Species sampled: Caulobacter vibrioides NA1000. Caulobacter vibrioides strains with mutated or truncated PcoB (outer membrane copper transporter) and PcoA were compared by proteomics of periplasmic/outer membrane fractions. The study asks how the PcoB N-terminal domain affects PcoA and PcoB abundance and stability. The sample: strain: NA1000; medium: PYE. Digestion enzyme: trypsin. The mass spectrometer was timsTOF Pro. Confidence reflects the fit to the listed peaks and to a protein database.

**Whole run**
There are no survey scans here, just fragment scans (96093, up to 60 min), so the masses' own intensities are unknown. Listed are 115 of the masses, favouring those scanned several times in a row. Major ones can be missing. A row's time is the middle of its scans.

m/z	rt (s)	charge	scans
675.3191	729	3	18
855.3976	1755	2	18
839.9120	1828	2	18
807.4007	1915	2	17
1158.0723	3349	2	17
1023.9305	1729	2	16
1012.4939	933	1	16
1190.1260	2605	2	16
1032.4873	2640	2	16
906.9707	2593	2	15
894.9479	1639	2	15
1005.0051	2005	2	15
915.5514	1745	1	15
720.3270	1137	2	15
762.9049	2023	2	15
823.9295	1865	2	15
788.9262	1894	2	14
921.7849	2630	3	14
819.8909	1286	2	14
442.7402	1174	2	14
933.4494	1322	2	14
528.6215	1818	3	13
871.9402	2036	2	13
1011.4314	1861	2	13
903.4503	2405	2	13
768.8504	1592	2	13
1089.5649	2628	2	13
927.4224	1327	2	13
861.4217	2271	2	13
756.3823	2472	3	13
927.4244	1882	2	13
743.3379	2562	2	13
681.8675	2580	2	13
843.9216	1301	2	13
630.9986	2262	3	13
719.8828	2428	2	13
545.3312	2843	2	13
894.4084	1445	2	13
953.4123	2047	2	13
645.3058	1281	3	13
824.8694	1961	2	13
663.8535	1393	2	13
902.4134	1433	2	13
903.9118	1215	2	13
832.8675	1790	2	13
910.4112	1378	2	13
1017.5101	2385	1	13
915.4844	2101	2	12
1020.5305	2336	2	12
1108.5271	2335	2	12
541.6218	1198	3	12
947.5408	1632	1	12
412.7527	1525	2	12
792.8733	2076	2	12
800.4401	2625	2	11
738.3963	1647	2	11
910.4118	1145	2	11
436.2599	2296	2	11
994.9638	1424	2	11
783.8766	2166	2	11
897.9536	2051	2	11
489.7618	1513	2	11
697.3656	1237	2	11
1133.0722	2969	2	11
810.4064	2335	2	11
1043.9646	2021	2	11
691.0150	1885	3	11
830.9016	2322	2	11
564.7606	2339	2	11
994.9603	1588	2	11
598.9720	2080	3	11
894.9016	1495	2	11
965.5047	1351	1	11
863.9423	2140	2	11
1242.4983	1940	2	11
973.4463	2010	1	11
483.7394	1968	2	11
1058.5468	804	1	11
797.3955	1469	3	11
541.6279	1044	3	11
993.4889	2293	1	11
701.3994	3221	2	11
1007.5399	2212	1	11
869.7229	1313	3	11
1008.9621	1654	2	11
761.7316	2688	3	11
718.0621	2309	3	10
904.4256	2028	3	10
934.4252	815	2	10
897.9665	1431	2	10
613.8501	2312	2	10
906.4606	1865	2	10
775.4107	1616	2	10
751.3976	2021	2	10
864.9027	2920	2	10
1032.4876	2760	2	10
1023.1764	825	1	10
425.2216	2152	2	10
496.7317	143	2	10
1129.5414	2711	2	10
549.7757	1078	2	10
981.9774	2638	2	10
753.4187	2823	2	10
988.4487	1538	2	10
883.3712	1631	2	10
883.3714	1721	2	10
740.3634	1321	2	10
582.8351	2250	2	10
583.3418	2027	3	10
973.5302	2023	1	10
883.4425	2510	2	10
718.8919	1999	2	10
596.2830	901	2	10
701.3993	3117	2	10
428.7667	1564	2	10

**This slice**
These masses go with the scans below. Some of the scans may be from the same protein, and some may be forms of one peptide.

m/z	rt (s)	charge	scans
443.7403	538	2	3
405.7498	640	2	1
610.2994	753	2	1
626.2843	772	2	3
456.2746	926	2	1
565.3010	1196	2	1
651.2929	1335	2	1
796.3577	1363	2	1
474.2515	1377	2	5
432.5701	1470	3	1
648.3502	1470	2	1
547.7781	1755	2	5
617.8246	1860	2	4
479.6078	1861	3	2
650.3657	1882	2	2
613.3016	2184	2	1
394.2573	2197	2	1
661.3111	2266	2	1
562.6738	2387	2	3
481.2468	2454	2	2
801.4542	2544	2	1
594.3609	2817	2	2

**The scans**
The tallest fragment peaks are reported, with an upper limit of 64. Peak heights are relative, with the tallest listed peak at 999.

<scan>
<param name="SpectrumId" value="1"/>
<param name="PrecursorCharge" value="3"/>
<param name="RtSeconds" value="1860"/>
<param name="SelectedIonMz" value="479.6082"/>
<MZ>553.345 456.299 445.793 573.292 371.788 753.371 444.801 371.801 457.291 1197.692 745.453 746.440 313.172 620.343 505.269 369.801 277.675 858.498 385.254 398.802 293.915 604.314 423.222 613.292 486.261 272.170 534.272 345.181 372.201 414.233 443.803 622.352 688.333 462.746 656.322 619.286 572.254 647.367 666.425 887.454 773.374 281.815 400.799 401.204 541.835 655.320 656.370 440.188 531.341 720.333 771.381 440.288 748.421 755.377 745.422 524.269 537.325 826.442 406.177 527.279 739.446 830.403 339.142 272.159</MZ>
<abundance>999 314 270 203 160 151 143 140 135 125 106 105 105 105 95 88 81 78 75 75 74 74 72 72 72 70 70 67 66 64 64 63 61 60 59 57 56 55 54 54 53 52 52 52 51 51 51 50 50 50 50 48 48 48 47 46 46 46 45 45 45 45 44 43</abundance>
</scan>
Proposed peptide: LDKTDPTLPAPLR
How sure: strong, 90%
Explained peaks:
385.254 y3
456.299 y4
553.345 y5
573.292 b5
666.425 y6
753.371 b7-H2O
771.381 b7

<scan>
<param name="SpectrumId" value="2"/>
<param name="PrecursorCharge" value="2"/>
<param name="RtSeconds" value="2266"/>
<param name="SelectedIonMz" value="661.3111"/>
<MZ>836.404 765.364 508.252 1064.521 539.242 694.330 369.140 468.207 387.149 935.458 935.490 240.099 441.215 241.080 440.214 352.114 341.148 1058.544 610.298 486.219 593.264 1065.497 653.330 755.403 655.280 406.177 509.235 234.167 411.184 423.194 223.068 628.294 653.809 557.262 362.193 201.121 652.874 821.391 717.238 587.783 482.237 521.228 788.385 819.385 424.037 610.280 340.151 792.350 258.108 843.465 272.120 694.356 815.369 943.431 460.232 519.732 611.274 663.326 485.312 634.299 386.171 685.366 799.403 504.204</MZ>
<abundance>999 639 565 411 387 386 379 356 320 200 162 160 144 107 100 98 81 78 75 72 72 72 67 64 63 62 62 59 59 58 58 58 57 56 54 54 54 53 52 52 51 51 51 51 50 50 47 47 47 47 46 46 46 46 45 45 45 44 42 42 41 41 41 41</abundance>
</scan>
Proposed peptide: EQEVAAWFGER
How sure: very strong, 99%
Explained peaks:
240.099 b2-H2O
241.080 b2-NH3
258.108 b2
369.140 b3-H2O
387.149 b3
468.207 b4-H2O
486.219 b4
508.252 y4
539.242 b5-H2O
557.262 b5
587.783 y10-H2O²⁺
610.280 b6-H2O
611.274 b6-NH3
628.294 b6
694.330 y5
765.364 y6
819.385 y7-NH3
836.404 y7
943.431 b8-H2O
1064.521 y9

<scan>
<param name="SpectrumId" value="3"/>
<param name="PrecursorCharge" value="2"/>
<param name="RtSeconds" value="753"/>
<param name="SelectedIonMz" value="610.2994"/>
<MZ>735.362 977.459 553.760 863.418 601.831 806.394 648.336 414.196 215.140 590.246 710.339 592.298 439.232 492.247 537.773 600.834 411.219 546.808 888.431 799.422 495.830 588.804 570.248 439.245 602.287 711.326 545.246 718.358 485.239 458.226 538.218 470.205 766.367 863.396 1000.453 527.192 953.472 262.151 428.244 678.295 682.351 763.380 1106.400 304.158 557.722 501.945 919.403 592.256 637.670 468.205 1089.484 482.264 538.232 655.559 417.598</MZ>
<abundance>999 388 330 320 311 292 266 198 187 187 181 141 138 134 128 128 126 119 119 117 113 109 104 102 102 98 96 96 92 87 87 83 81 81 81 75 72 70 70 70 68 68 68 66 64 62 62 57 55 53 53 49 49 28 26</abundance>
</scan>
Proposed peptide: LENGASGVETSR
How sure: very strong, 99%
Explained peaks:
215.140 a2
262.151 y2
414.196 b4
468.205 b5-NH3
485.239 b5
492.247 y4
545.246 y11-NH3²⁺
553.760 y11²⁺
648.336 y6
710.339 b8-H2O
711.326 b8-NH3
735.362 y7
806.394 y8
863.418 y9
977.459 y10
1089.484 y11-NH3

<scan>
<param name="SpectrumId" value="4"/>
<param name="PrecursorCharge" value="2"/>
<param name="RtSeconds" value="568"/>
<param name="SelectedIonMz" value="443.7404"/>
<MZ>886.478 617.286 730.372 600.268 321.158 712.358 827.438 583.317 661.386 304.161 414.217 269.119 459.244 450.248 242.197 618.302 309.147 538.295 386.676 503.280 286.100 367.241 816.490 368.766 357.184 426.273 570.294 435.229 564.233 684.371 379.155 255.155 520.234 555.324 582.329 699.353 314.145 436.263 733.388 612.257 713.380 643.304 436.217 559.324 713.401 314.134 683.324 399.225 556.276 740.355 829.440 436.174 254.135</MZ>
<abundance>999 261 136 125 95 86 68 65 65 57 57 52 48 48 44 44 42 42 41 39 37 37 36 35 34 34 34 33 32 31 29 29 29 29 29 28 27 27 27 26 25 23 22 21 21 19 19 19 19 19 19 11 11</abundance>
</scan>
Proposed peptide: RLPSEER
How sure: very strong, 98%
Explained peaks:
242.197 a2
304.161 y2
309.147 y5²⁺
314.134 int(PSE)
367.241 b3
435.229 precursor-NH3²⁺
436.263 b4-H2O
520.234 y4
555.324 a5
583.317 b5
617.286 y5
712.358 b6
730.372 y6

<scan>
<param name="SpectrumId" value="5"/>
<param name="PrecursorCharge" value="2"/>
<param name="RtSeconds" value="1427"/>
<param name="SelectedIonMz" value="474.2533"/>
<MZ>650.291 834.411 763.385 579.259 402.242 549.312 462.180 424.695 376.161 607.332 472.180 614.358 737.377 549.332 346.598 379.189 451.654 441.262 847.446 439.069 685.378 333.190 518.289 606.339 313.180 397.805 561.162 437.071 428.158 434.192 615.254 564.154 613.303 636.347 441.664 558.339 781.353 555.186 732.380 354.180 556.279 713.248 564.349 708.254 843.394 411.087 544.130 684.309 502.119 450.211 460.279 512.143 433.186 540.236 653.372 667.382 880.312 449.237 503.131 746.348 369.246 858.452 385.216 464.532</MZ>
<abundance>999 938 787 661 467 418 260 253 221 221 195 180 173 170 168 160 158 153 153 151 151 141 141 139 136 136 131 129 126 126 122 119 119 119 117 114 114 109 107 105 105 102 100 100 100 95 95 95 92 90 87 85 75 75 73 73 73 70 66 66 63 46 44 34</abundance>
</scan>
Proposed peptide: IALAEGSMR
How sure: very strong, 99%
Explained peaks:
369.246 b4
376.161 y3-NH3
433.186 y4-NH3
450.211 y4
579.259 y5
650.291 y6
746.348 y7-NH3
763.385 y7
834.411 y8

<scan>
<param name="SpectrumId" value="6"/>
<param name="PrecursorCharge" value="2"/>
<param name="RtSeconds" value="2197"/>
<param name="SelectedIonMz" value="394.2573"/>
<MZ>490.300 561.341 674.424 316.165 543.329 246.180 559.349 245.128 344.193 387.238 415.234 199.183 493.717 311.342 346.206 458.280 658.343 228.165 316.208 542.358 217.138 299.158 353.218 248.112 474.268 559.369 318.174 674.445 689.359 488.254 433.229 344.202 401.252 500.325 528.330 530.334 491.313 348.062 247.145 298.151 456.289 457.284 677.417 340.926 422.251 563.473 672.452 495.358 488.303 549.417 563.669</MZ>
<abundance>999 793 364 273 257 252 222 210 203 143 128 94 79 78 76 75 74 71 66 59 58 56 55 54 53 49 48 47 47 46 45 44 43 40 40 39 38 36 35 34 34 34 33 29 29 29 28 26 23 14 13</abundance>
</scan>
Proposed peptide: LLAPFVK
How sure: strong, 95%
Explained peaks:
199.183 a2
245.128 int(PF)
246.180 y2
247.145 int(FV)
316.165 int(APF)
415.234 int(APFV)
490.300 y4
561.341 y5
674.424 y6

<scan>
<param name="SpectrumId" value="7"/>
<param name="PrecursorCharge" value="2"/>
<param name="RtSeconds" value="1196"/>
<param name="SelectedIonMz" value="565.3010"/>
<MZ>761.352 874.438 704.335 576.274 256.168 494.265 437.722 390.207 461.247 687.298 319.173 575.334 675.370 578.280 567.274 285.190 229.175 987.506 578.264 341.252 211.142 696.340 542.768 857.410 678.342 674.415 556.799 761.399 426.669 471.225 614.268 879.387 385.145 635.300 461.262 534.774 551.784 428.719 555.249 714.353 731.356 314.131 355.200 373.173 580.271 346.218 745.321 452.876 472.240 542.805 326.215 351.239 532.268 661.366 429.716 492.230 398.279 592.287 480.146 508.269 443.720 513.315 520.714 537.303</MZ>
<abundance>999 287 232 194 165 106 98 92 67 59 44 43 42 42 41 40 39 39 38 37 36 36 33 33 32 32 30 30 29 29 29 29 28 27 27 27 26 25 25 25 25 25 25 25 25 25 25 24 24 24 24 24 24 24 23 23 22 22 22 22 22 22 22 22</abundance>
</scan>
Proposed peptide: AALLEMDPAAK
How sure: strong, 90%
Explained peaks:
256.168 b3
351.239 b4-H2O
428.719 y8-H2O²⁺
437.722 y8²⁺
494.265 y9²⁺
761.352 y7
857.410 y8-NH3
874.438 y8

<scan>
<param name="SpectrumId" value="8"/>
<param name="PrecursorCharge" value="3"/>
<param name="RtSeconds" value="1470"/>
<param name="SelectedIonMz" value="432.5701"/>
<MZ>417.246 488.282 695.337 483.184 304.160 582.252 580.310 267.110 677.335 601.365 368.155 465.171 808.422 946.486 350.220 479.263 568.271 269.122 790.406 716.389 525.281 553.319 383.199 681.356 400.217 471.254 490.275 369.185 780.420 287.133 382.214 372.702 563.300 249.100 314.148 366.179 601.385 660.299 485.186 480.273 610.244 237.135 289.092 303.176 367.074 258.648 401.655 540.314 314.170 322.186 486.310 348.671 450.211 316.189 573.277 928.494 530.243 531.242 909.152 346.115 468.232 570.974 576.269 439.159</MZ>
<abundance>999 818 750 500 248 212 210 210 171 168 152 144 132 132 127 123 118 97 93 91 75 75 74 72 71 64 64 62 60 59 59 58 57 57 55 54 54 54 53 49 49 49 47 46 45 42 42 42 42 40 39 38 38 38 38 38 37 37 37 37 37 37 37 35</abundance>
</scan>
Proposed peptide: LVHETDLALER
How sure: very strong, 99%
Explained peaks:
237.135 int(VH)
249.100 int(HE-H2O)
267.110 int(HE)
287.133 y2-NH3
304.160 y2
314.170 int(ALE)
350.220 b3
366.179 int(VHE)
368.155 int(HET)
400.217 y3-NH3
417.246 y3
471.254 y4-NH3
479.263 b4
483.184 int(HETD)
488.282 y4
580.310 b5
601.365 y5
695.337 b6
716.389 y6
790.406 b7-H2O
808.422 b7
946.486 y8

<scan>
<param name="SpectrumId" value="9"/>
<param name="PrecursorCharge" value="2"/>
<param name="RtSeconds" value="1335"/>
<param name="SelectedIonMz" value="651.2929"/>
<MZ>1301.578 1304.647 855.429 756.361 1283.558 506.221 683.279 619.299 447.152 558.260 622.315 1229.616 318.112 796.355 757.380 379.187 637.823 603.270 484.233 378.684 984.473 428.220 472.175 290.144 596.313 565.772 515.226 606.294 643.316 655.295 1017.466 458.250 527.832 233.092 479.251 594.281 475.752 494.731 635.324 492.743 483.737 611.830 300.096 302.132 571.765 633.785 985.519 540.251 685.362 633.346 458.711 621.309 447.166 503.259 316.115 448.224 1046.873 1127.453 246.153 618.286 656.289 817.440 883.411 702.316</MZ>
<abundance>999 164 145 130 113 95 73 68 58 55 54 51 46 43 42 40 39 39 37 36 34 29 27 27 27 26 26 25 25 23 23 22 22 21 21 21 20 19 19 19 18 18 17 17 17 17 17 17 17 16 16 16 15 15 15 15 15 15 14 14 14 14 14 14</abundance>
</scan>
Proposed peptide: DAMEVHISEDR
How sure: very strong, 99%
Explained peaks:
290.144 y2
300.096 b3-H2O
318.112 b3
378.684 y6²⁺
428.220 y7²⁺
447.152 b4
483.737 y8-H2O²⁺
484.233 y8-NH3²⁺
492.743 y8²⁺
506.221 y4
558.260 y9²⁺
619.299 y5
683.279 b6
756.361 y6
796.355 b7
855.429 y7
883.411 b8
984.473 y8
1127.453 b10
1301.578 precursor

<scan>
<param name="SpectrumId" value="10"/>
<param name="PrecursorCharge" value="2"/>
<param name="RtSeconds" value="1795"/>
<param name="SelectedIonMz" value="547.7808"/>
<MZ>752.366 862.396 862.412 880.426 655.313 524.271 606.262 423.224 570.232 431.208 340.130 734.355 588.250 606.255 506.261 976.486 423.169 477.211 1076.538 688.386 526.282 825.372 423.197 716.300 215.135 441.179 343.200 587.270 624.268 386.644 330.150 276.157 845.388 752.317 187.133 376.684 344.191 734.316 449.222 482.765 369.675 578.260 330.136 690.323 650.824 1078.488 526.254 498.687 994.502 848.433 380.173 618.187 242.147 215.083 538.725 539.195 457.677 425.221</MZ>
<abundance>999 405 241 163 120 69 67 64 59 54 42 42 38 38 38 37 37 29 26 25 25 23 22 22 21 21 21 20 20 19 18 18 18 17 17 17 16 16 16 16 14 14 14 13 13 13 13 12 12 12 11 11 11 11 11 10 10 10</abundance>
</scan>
Proposed peptide: TLQPMTFEK
How sure: very strong, 99%
Explained peaks:
276.157 y2
330.150 int(PMT)
343.200 b3
376.684 y6²⁺
423.224 y3
506.261 y4-H2O
524.271 y4
606.262 int(PMTFE)
655.313 y5
734.355 y6-H2O
752.366 y6
862.412 y7-H2O
880.426 y7
976.486 y8-NH3

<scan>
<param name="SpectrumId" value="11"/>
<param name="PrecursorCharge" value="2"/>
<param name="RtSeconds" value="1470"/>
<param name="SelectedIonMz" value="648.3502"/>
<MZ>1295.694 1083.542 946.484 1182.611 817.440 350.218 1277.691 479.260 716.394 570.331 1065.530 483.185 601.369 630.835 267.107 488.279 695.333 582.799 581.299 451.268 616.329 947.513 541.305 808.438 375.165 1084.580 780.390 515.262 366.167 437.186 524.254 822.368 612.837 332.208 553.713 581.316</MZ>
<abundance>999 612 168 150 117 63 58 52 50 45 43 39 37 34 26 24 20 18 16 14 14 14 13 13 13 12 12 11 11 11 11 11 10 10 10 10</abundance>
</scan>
The same neutral mass as scan 8, at another charge and at about the same time. Shared peaks include that scan's b3, b4, b6, y4, y5, y6 and y8.
Proposed peptide: LVHETDLALER
How sure: very strong, 99%
Explained peaks:
267.107 int(HE)
332.208 b3-H2O
350.218 b3
451.268 a4
479.260 b4
483.185 int(HETD)
488.279 y4
582.799 y10-H2O²⁺
601.369 y5
695.333 b6
716.394 y6
817.440 y7
946.484 y8
1065.530 y9-H2O
1083.542 y9
1182.611 y10
1295.694 precursor

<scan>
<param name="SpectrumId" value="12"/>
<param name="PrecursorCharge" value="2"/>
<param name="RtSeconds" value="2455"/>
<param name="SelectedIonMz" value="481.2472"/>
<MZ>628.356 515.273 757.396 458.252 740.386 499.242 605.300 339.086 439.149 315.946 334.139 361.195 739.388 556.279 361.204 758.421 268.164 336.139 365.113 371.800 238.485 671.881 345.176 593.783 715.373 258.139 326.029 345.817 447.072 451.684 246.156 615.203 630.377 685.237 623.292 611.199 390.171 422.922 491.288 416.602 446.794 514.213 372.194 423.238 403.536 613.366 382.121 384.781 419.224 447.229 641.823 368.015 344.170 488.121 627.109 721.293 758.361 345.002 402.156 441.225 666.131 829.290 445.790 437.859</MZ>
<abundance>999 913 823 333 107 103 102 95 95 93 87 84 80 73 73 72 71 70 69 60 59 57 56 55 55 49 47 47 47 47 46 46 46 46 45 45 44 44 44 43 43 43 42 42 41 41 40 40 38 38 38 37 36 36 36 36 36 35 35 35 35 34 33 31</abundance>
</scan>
Proposed peptide: GFELGPWR
How sure: very strong, 99%
Explained peaks:
258.139 y4²⁺
268.164 int(LGP)
334.139 b3
344.170 y2-NH3
361.195 y2
441.225 y3-NH3
447.229 b4
458.252 y3
515.273 y4
628.356 y5
739.388 y6-H2O
740.386 y6-NH3
757.396 y6

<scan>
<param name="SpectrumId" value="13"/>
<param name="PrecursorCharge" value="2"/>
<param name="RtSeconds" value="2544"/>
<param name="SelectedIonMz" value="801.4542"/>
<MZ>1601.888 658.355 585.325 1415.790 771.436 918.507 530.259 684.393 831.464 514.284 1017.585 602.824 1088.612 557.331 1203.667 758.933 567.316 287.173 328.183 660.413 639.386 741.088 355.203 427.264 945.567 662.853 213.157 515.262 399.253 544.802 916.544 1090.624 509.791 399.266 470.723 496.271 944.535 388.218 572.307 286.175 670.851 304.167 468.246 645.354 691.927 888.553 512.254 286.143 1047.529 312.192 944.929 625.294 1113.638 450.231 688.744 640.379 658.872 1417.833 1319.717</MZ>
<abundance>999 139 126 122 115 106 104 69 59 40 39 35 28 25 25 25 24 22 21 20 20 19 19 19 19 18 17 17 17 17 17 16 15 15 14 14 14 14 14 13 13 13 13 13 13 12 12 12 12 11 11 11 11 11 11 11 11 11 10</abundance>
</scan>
Proposed peptide: SVVLDAVFLKPEER
How sure: strong, 90%
Explained peaks:
286.143 int(DAV)
286.175 b3
304.167 y2
399.266 b4
496.271 b5-H2O
512.254 y4-H2O
514.284 b5
530.259 y4
544.802 y9²⁺
557.331 a6
567.316 b6-H2O
585.325 b6
658.355 y5
658.872 y11²⁺
684.393 b7
771.436 y6
831.464 b8
918.507 y7
944.535 b9
1017.585 y8
1088.612 y9
1415.790 y12
1601.888 precursor

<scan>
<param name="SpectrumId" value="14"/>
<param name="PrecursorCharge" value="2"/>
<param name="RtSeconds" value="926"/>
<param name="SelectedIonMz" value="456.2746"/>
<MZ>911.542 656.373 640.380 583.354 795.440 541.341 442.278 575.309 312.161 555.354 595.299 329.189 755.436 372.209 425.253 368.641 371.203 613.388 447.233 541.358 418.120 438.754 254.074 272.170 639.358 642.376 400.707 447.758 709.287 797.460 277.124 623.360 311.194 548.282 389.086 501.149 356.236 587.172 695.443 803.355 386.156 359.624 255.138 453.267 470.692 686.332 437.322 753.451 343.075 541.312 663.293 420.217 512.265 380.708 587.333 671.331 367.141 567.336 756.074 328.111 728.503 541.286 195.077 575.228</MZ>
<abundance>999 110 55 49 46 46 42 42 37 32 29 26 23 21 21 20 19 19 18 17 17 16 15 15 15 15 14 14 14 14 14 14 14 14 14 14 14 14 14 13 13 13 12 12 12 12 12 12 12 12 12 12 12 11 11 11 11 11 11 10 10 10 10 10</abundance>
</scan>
Proposed peptide: VRDVLGPR
How sure: very strong, 99%
Explained peaks:
272.170 y2
312.161 y3-NH3
329.189 y3
371.203 b3
425.253 y4-NH3
442.278 y4
447.758 precursor-NH3²⁺
541.341 y5
583.354 b5
623.360 b6-NH3
639.358 y6-NH3
640.380 b6
656.373 y6
795.440 y7-NH3
911.542 precursor

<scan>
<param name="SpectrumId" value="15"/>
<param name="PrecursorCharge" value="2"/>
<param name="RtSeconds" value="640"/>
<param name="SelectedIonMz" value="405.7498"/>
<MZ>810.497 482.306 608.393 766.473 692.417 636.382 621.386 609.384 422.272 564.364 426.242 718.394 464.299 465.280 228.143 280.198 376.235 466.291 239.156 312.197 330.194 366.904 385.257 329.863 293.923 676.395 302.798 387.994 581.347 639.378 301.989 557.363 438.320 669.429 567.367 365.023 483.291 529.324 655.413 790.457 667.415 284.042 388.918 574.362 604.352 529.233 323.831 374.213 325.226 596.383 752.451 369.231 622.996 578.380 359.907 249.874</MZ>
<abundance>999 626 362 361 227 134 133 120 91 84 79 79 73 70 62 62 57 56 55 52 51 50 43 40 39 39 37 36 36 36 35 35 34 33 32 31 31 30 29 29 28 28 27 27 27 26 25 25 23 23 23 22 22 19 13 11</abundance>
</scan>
Proposed peptide: TARPPLR
How sure: weak, 55%
Explained peaks:
385.257 y3
426.242 b4
464.299 y4-H2O
465.280 y4-NH3
482.306 y4
621.386 y5-NH3
636.382 b6
692.417 y6-NH3
810.497 precursor

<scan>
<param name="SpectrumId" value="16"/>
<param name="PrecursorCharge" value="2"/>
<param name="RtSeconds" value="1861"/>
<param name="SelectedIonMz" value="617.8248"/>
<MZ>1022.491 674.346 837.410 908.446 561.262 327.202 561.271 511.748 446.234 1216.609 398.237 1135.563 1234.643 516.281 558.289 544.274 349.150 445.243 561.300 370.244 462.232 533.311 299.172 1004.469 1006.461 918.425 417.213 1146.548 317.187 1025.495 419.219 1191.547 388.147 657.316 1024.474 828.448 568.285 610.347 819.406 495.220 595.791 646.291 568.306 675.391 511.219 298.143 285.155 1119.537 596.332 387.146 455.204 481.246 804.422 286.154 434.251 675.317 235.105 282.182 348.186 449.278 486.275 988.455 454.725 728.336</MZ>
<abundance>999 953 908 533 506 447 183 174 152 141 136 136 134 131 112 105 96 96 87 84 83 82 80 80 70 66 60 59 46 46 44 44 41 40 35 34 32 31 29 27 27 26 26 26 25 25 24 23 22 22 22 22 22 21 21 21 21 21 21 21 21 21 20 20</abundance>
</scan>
Proposed peptide: VLNAYLDEAAR
How sure: very strong, 99%
Explained peaks:
235.105 int(AY)
299.172 int(LNA)
327.202 b3
349.150 int(NAY)
370.244 a4
398.237 b4
446.234 y4
454.725 y8²⁺
462.232 int(LNAY)
511.748 y9²⁺
533.311 a5
544.274 b5-NH3
561.262 y5
561.300 b5
568.285 y10²⁺
657.316 y6-NH3
674.346 y6
819.406 y7-H2O
837.410 y7
908.446 y8
1004.469 y9-H2O
1022.491 y9
1135.563 y10
1234.643 precursor

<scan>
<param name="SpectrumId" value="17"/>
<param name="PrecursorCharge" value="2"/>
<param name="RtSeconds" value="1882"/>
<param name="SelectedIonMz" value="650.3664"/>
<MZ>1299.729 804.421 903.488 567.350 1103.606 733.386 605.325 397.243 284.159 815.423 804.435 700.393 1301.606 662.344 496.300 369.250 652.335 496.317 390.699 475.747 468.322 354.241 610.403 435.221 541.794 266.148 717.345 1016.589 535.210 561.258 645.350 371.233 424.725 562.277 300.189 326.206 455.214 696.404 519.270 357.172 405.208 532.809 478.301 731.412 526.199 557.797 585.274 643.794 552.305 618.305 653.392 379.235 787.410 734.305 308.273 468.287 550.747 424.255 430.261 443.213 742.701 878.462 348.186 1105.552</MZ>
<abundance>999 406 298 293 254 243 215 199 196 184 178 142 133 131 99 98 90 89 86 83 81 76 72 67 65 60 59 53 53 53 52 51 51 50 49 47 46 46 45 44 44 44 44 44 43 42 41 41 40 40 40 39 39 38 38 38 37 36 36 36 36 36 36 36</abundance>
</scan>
Proposed peptide: PVSLVAAGGLSGSGK
How sure: very strong, 99%
Explained peaks:
266.148 b3-H2O
284.159 b3
300.189 int(VSL)
348.186 y4
369.250 a4
379.235 b4-H2O
397.243 b4
435.221 y5
468.322 a5
478.301 b5-H2O
496.317 b5
552.305 y13²⁺
567.350 b6
605.325 y7
662.344 y8
733.386 y9
804.421 y10
903.488 y11
1016.589 y12
1103.606 y13
1299.729 precursor

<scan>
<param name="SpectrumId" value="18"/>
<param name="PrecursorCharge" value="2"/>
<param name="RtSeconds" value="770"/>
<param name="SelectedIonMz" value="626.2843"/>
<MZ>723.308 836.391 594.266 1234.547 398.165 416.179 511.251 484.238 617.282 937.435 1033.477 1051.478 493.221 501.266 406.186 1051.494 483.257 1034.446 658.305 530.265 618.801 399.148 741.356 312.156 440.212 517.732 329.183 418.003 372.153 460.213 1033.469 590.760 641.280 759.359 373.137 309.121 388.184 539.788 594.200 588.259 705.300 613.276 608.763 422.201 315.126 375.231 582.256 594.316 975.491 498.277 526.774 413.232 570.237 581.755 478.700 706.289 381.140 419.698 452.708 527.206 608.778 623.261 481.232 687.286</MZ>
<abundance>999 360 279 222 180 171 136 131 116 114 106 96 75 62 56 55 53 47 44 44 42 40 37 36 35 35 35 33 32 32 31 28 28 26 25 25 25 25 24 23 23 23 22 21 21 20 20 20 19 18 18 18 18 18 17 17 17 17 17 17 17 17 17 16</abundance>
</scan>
Proposed peptide: AENTIETSC(cam)AR
How sure: very strong, 99%
Explained peaks:
315.126 b3
329.183 int(NTI)
388.184 a4
398.165 b4-H2O
399.148 b4-NH3
406.186 y3
416.179 b4
460.213 y8-H2O²⁺
493.221 y4
511.251 b5-H2O
517.732 y9-NH3²⁺
581.755 y10-H2O²⁺
582.256 y10-NH3²⁺
590.760 y10²⁺
594.266 y5
617.282 precursor-H2O²⁺
641.280 b6-NH3
658.305 b6
705.300 y6-H2O
706.289 y6-NH3
723.308 y6
741.356 b7-H2O
759.359 b7
836.391 y7
937.435 y8
1033.477 y9-H2O
1034.446 y9-NH3
1051.478 y9

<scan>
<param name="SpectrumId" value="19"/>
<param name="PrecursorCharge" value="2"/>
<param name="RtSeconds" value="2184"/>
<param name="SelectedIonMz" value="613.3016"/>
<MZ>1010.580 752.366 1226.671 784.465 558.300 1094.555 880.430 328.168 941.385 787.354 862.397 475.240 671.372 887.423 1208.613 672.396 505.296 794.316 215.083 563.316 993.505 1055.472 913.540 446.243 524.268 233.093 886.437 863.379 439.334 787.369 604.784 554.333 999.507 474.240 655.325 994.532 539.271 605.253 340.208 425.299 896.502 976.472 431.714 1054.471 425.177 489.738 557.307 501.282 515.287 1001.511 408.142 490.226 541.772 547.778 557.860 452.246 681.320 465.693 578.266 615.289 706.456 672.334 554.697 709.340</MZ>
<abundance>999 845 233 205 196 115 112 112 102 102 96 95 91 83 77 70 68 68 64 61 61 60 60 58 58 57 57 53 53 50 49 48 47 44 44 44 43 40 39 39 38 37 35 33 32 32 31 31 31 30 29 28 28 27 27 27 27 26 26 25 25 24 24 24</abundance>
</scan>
Against scan 10, this peptide measures about 131.04 Da heavier. Recurring here: scan 10's y4, y5, y6 and y7. Moved by the same mass: that scan's b3 to 474.240 (b4 here).
Proposed peptide: MTLQPMTFEK
How sure: very strong, 99%
Explained peaks:
215.083 b2-H2O
233.093 b2
328.168 b3-H2O
431.714 y7-H2O²⁺
446.243 a4
474.240 b4
524.268 y4
539.271 y9-NH3²⁺
547.778 y9²⁺
604.784 precursor-NH3²⁺
655.325 y5
752.366 y6
862.397 y7-H2O
880.430 y7
976.472 y8-NH3
993.505 y8
1094.555 y9

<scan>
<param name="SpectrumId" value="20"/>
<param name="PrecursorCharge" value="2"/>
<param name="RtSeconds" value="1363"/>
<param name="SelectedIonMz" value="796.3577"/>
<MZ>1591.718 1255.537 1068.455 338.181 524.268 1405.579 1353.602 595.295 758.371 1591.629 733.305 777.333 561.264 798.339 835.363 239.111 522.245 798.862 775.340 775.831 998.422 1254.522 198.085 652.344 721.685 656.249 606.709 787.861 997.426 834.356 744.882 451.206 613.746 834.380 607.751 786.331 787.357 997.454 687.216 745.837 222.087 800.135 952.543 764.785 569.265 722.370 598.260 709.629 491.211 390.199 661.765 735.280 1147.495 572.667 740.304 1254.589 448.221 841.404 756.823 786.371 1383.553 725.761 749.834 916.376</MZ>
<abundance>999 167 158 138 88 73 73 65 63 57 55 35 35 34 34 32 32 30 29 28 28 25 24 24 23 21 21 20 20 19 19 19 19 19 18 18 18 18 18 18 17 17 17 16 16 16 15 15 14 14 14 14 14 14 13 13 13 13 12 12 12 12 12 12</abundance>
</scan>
Proposed peptide: THVWAYTGDDEAAR
How sure: very strong, 99%
Explained peaks:
239.111 b2
338.181 b3
524.268 b4
561.264 y5
595.295 b5
733.305 y7
745.837 y13²⁺
758.371 b6
787.357 precursor-H2O²⁺
787.861 precursor-NH3²⁺
834.356 y8
841.404 b7-H2O
997.426 y9
1068.455 y10
1254.522 y11
1353.602 y12
1591.718 precursor

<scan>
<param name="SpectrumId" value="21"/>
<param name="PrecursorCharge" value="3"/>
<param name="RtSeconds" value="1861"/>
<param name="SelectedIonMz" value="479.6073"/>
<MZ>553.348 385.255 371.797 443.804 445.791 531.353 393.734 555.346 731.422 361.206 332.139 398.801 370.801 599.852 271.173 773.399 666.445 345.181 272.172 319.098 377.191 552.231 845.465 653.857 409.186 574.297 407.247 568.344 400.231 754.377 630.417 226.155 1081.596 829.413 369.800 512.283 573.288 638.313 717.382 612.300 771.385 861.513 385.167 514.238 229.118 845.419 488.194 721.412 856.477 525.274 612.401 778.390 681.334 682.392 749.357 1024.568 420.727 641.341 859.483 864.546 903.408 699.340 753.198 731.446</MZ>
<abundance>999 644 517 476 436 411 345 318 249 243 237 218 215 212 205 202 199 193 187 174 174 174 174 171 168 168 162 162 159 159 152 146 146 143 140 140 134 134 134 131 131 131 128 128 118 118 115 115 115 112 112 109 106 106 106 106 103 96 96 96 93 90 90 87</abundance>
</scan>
The same precursor as scan 1 and at about the same time. Recurring here: that scan's b5, b7, y3 and y5.
Proposed peptide: LDKTDPTLPAPLR
How sure: strong, 90%
Explained peaks:
229.118 b2
271.173 y2-NH3
377.191 b7-H2O²⁺
385.255 y3
553.348 y5
573.288 b5
653.857 y12-NH3²⁺
771.385 b7
864.546 y8

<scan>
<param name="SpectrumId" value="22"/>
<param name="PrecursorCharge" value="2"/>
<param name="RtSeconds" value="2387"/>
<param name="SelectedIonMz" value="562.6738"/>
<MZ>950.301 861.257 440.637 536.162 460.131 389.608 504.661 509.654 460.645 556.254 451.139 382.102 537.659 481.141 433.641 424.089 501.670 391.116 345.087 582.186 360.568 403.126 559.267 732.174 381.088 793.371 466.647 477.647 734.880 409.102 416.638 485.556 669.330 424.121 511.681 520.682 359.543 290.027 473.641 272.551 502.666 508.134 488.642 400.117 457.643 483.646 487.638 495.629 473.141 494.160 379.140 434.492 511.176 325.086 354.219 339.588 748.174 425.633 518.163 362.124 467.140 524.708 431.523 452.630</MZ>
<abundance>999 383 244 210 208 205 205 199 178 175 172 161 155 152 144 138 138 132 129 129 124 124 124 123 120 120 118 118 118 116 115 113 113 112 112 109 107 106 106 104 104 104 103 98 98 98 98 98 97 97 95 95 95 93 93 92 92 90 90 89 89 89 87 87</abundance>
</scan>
Proposed peptide: no reliable match

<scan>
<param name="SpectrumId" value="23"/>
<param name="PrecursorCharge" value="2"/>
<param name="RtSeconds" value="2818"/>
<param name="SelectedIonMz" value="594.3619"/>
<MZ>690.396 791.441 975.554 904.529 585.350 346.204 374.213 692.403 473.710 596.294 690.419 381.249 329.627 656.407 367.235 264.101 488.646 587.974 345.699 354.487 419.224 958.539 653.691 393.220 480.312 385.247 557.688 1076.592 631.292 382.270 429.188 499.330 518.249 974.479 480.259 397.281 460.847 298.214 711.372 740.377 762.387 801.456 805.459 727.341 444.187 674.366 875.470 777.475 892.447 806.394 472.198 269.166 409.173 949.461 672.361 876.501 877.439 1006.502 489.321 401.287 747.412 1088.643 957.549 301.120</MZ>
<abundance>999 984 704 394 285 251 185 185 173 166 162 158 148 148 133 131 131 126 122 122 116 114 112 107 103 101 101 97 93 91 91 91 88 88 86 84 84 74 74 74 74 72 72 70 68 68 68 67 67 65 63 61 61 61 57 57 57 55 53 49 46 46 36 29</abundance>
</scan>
Proposed peptide: VLALTPISAFR
How sure: very strong, 99%
Explained peaks:
298.214 int(LAL)
345.699 y6²⁺
393.220 y3
397.281 b4
480.259 y4
480.312 b5-H2O
585.350 precursor-H2O²⁺
690.396 y6
777.475 b8-H2O
791.441 y7
904.529 y8
957.549 y9-H2O
958.539 y9-NH3
975.554 y9
1088.643 y10

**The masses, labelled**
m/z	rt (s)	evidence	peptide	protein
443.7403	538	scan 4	RLPSEER	chrR
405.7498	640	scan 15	TARPPLR (uncertain)	-
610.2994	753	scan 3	LENGASGVETSR	glnD
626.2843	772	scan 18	AENTIETSC(cam)AR	Gluconate kinase (A0A0H3C6T3)
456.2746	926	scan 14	VRDVLGPR	chrR
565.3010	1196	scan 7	AALLEMDPAAK	a variant or close relative of glnD
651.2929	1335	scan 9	DAMEVHISEDR	nadK
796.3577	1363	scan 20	THVWAYTGDDEAAR	Gluconate kinase (A0A0H3C6T3)
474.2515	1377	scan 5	IALAEGSMR	IclR family HTH transcriptional regulator (A0A0H3C8F4)
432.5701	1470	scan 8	LVHETDLALER	Gluconate kinase (A0A0H3C6T3)
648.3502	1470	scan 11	LVHETDLALER	Gluconate kinase (A0A0H3C6T3)
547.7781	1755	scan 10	TLQPMTFEK	gpsA
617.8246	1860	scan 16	VLNAYLDEAAR	Gluconate kinase (A0A0H3C6T3)
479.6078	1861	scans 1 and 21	LDKTDPTLPAPLR	chrR
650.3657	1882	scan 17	PVSLVAAGGLSGSGK	Gluconate kinase (A0A0H3C6T3)
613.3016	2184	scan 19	MTLQPMTFEK	gpsA
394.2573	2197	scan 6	LLAPFVK	chrR
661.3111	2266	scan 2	EQEVAAWFGER	Gluconate kinase (A0A0H3C6T3)
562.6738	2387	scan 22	no label	-
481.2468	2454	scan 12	GFELGPWR	chrR
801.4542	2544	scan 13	SVVLDAVFLKPEER	Gluconate kinase (A0A0H3C6T3)
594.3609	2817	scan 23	VLALTPISAFR	nadK

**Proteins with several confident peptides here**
- Scans 1, 4, 6, 12, 14 and 21: 5 peptides of Anti-sigma factor, ChrR-family (chrR, A0A0H3C6C8). These scans cover residues 5-11, 85-105, 113-120 and 205-211 of its 212 residues.
- Scans 2, 8, 11, 13, 16, 17, 18 and 20: 7 peptides of Gluconate kinase (CCNA_00968, A0A0H3C6T3). These scans cover residues 10-31, 180-190, 263-273, 298-311, 325-339 and 407-420 of its 499 residues.
- Scans 3 and 7: 2 peptides of Bifunctional uridylyltransferase/uridylyl-removing enzyme (glnD, B8GWX0) or of its close relatives.
- Scans 9 and 23: 2 peptides of NAD kinase (nadK, P58056). These scans cover residues 177-187 and 225-235 of its 260 residues.
- Scans 10 and 19: 2 peptides of Glycerol-3-phosphate dehydrogenase [NAD(P)+] (gpsA, A0A0H3C4E8). These scans cover residues 1-10 of its 336 residues.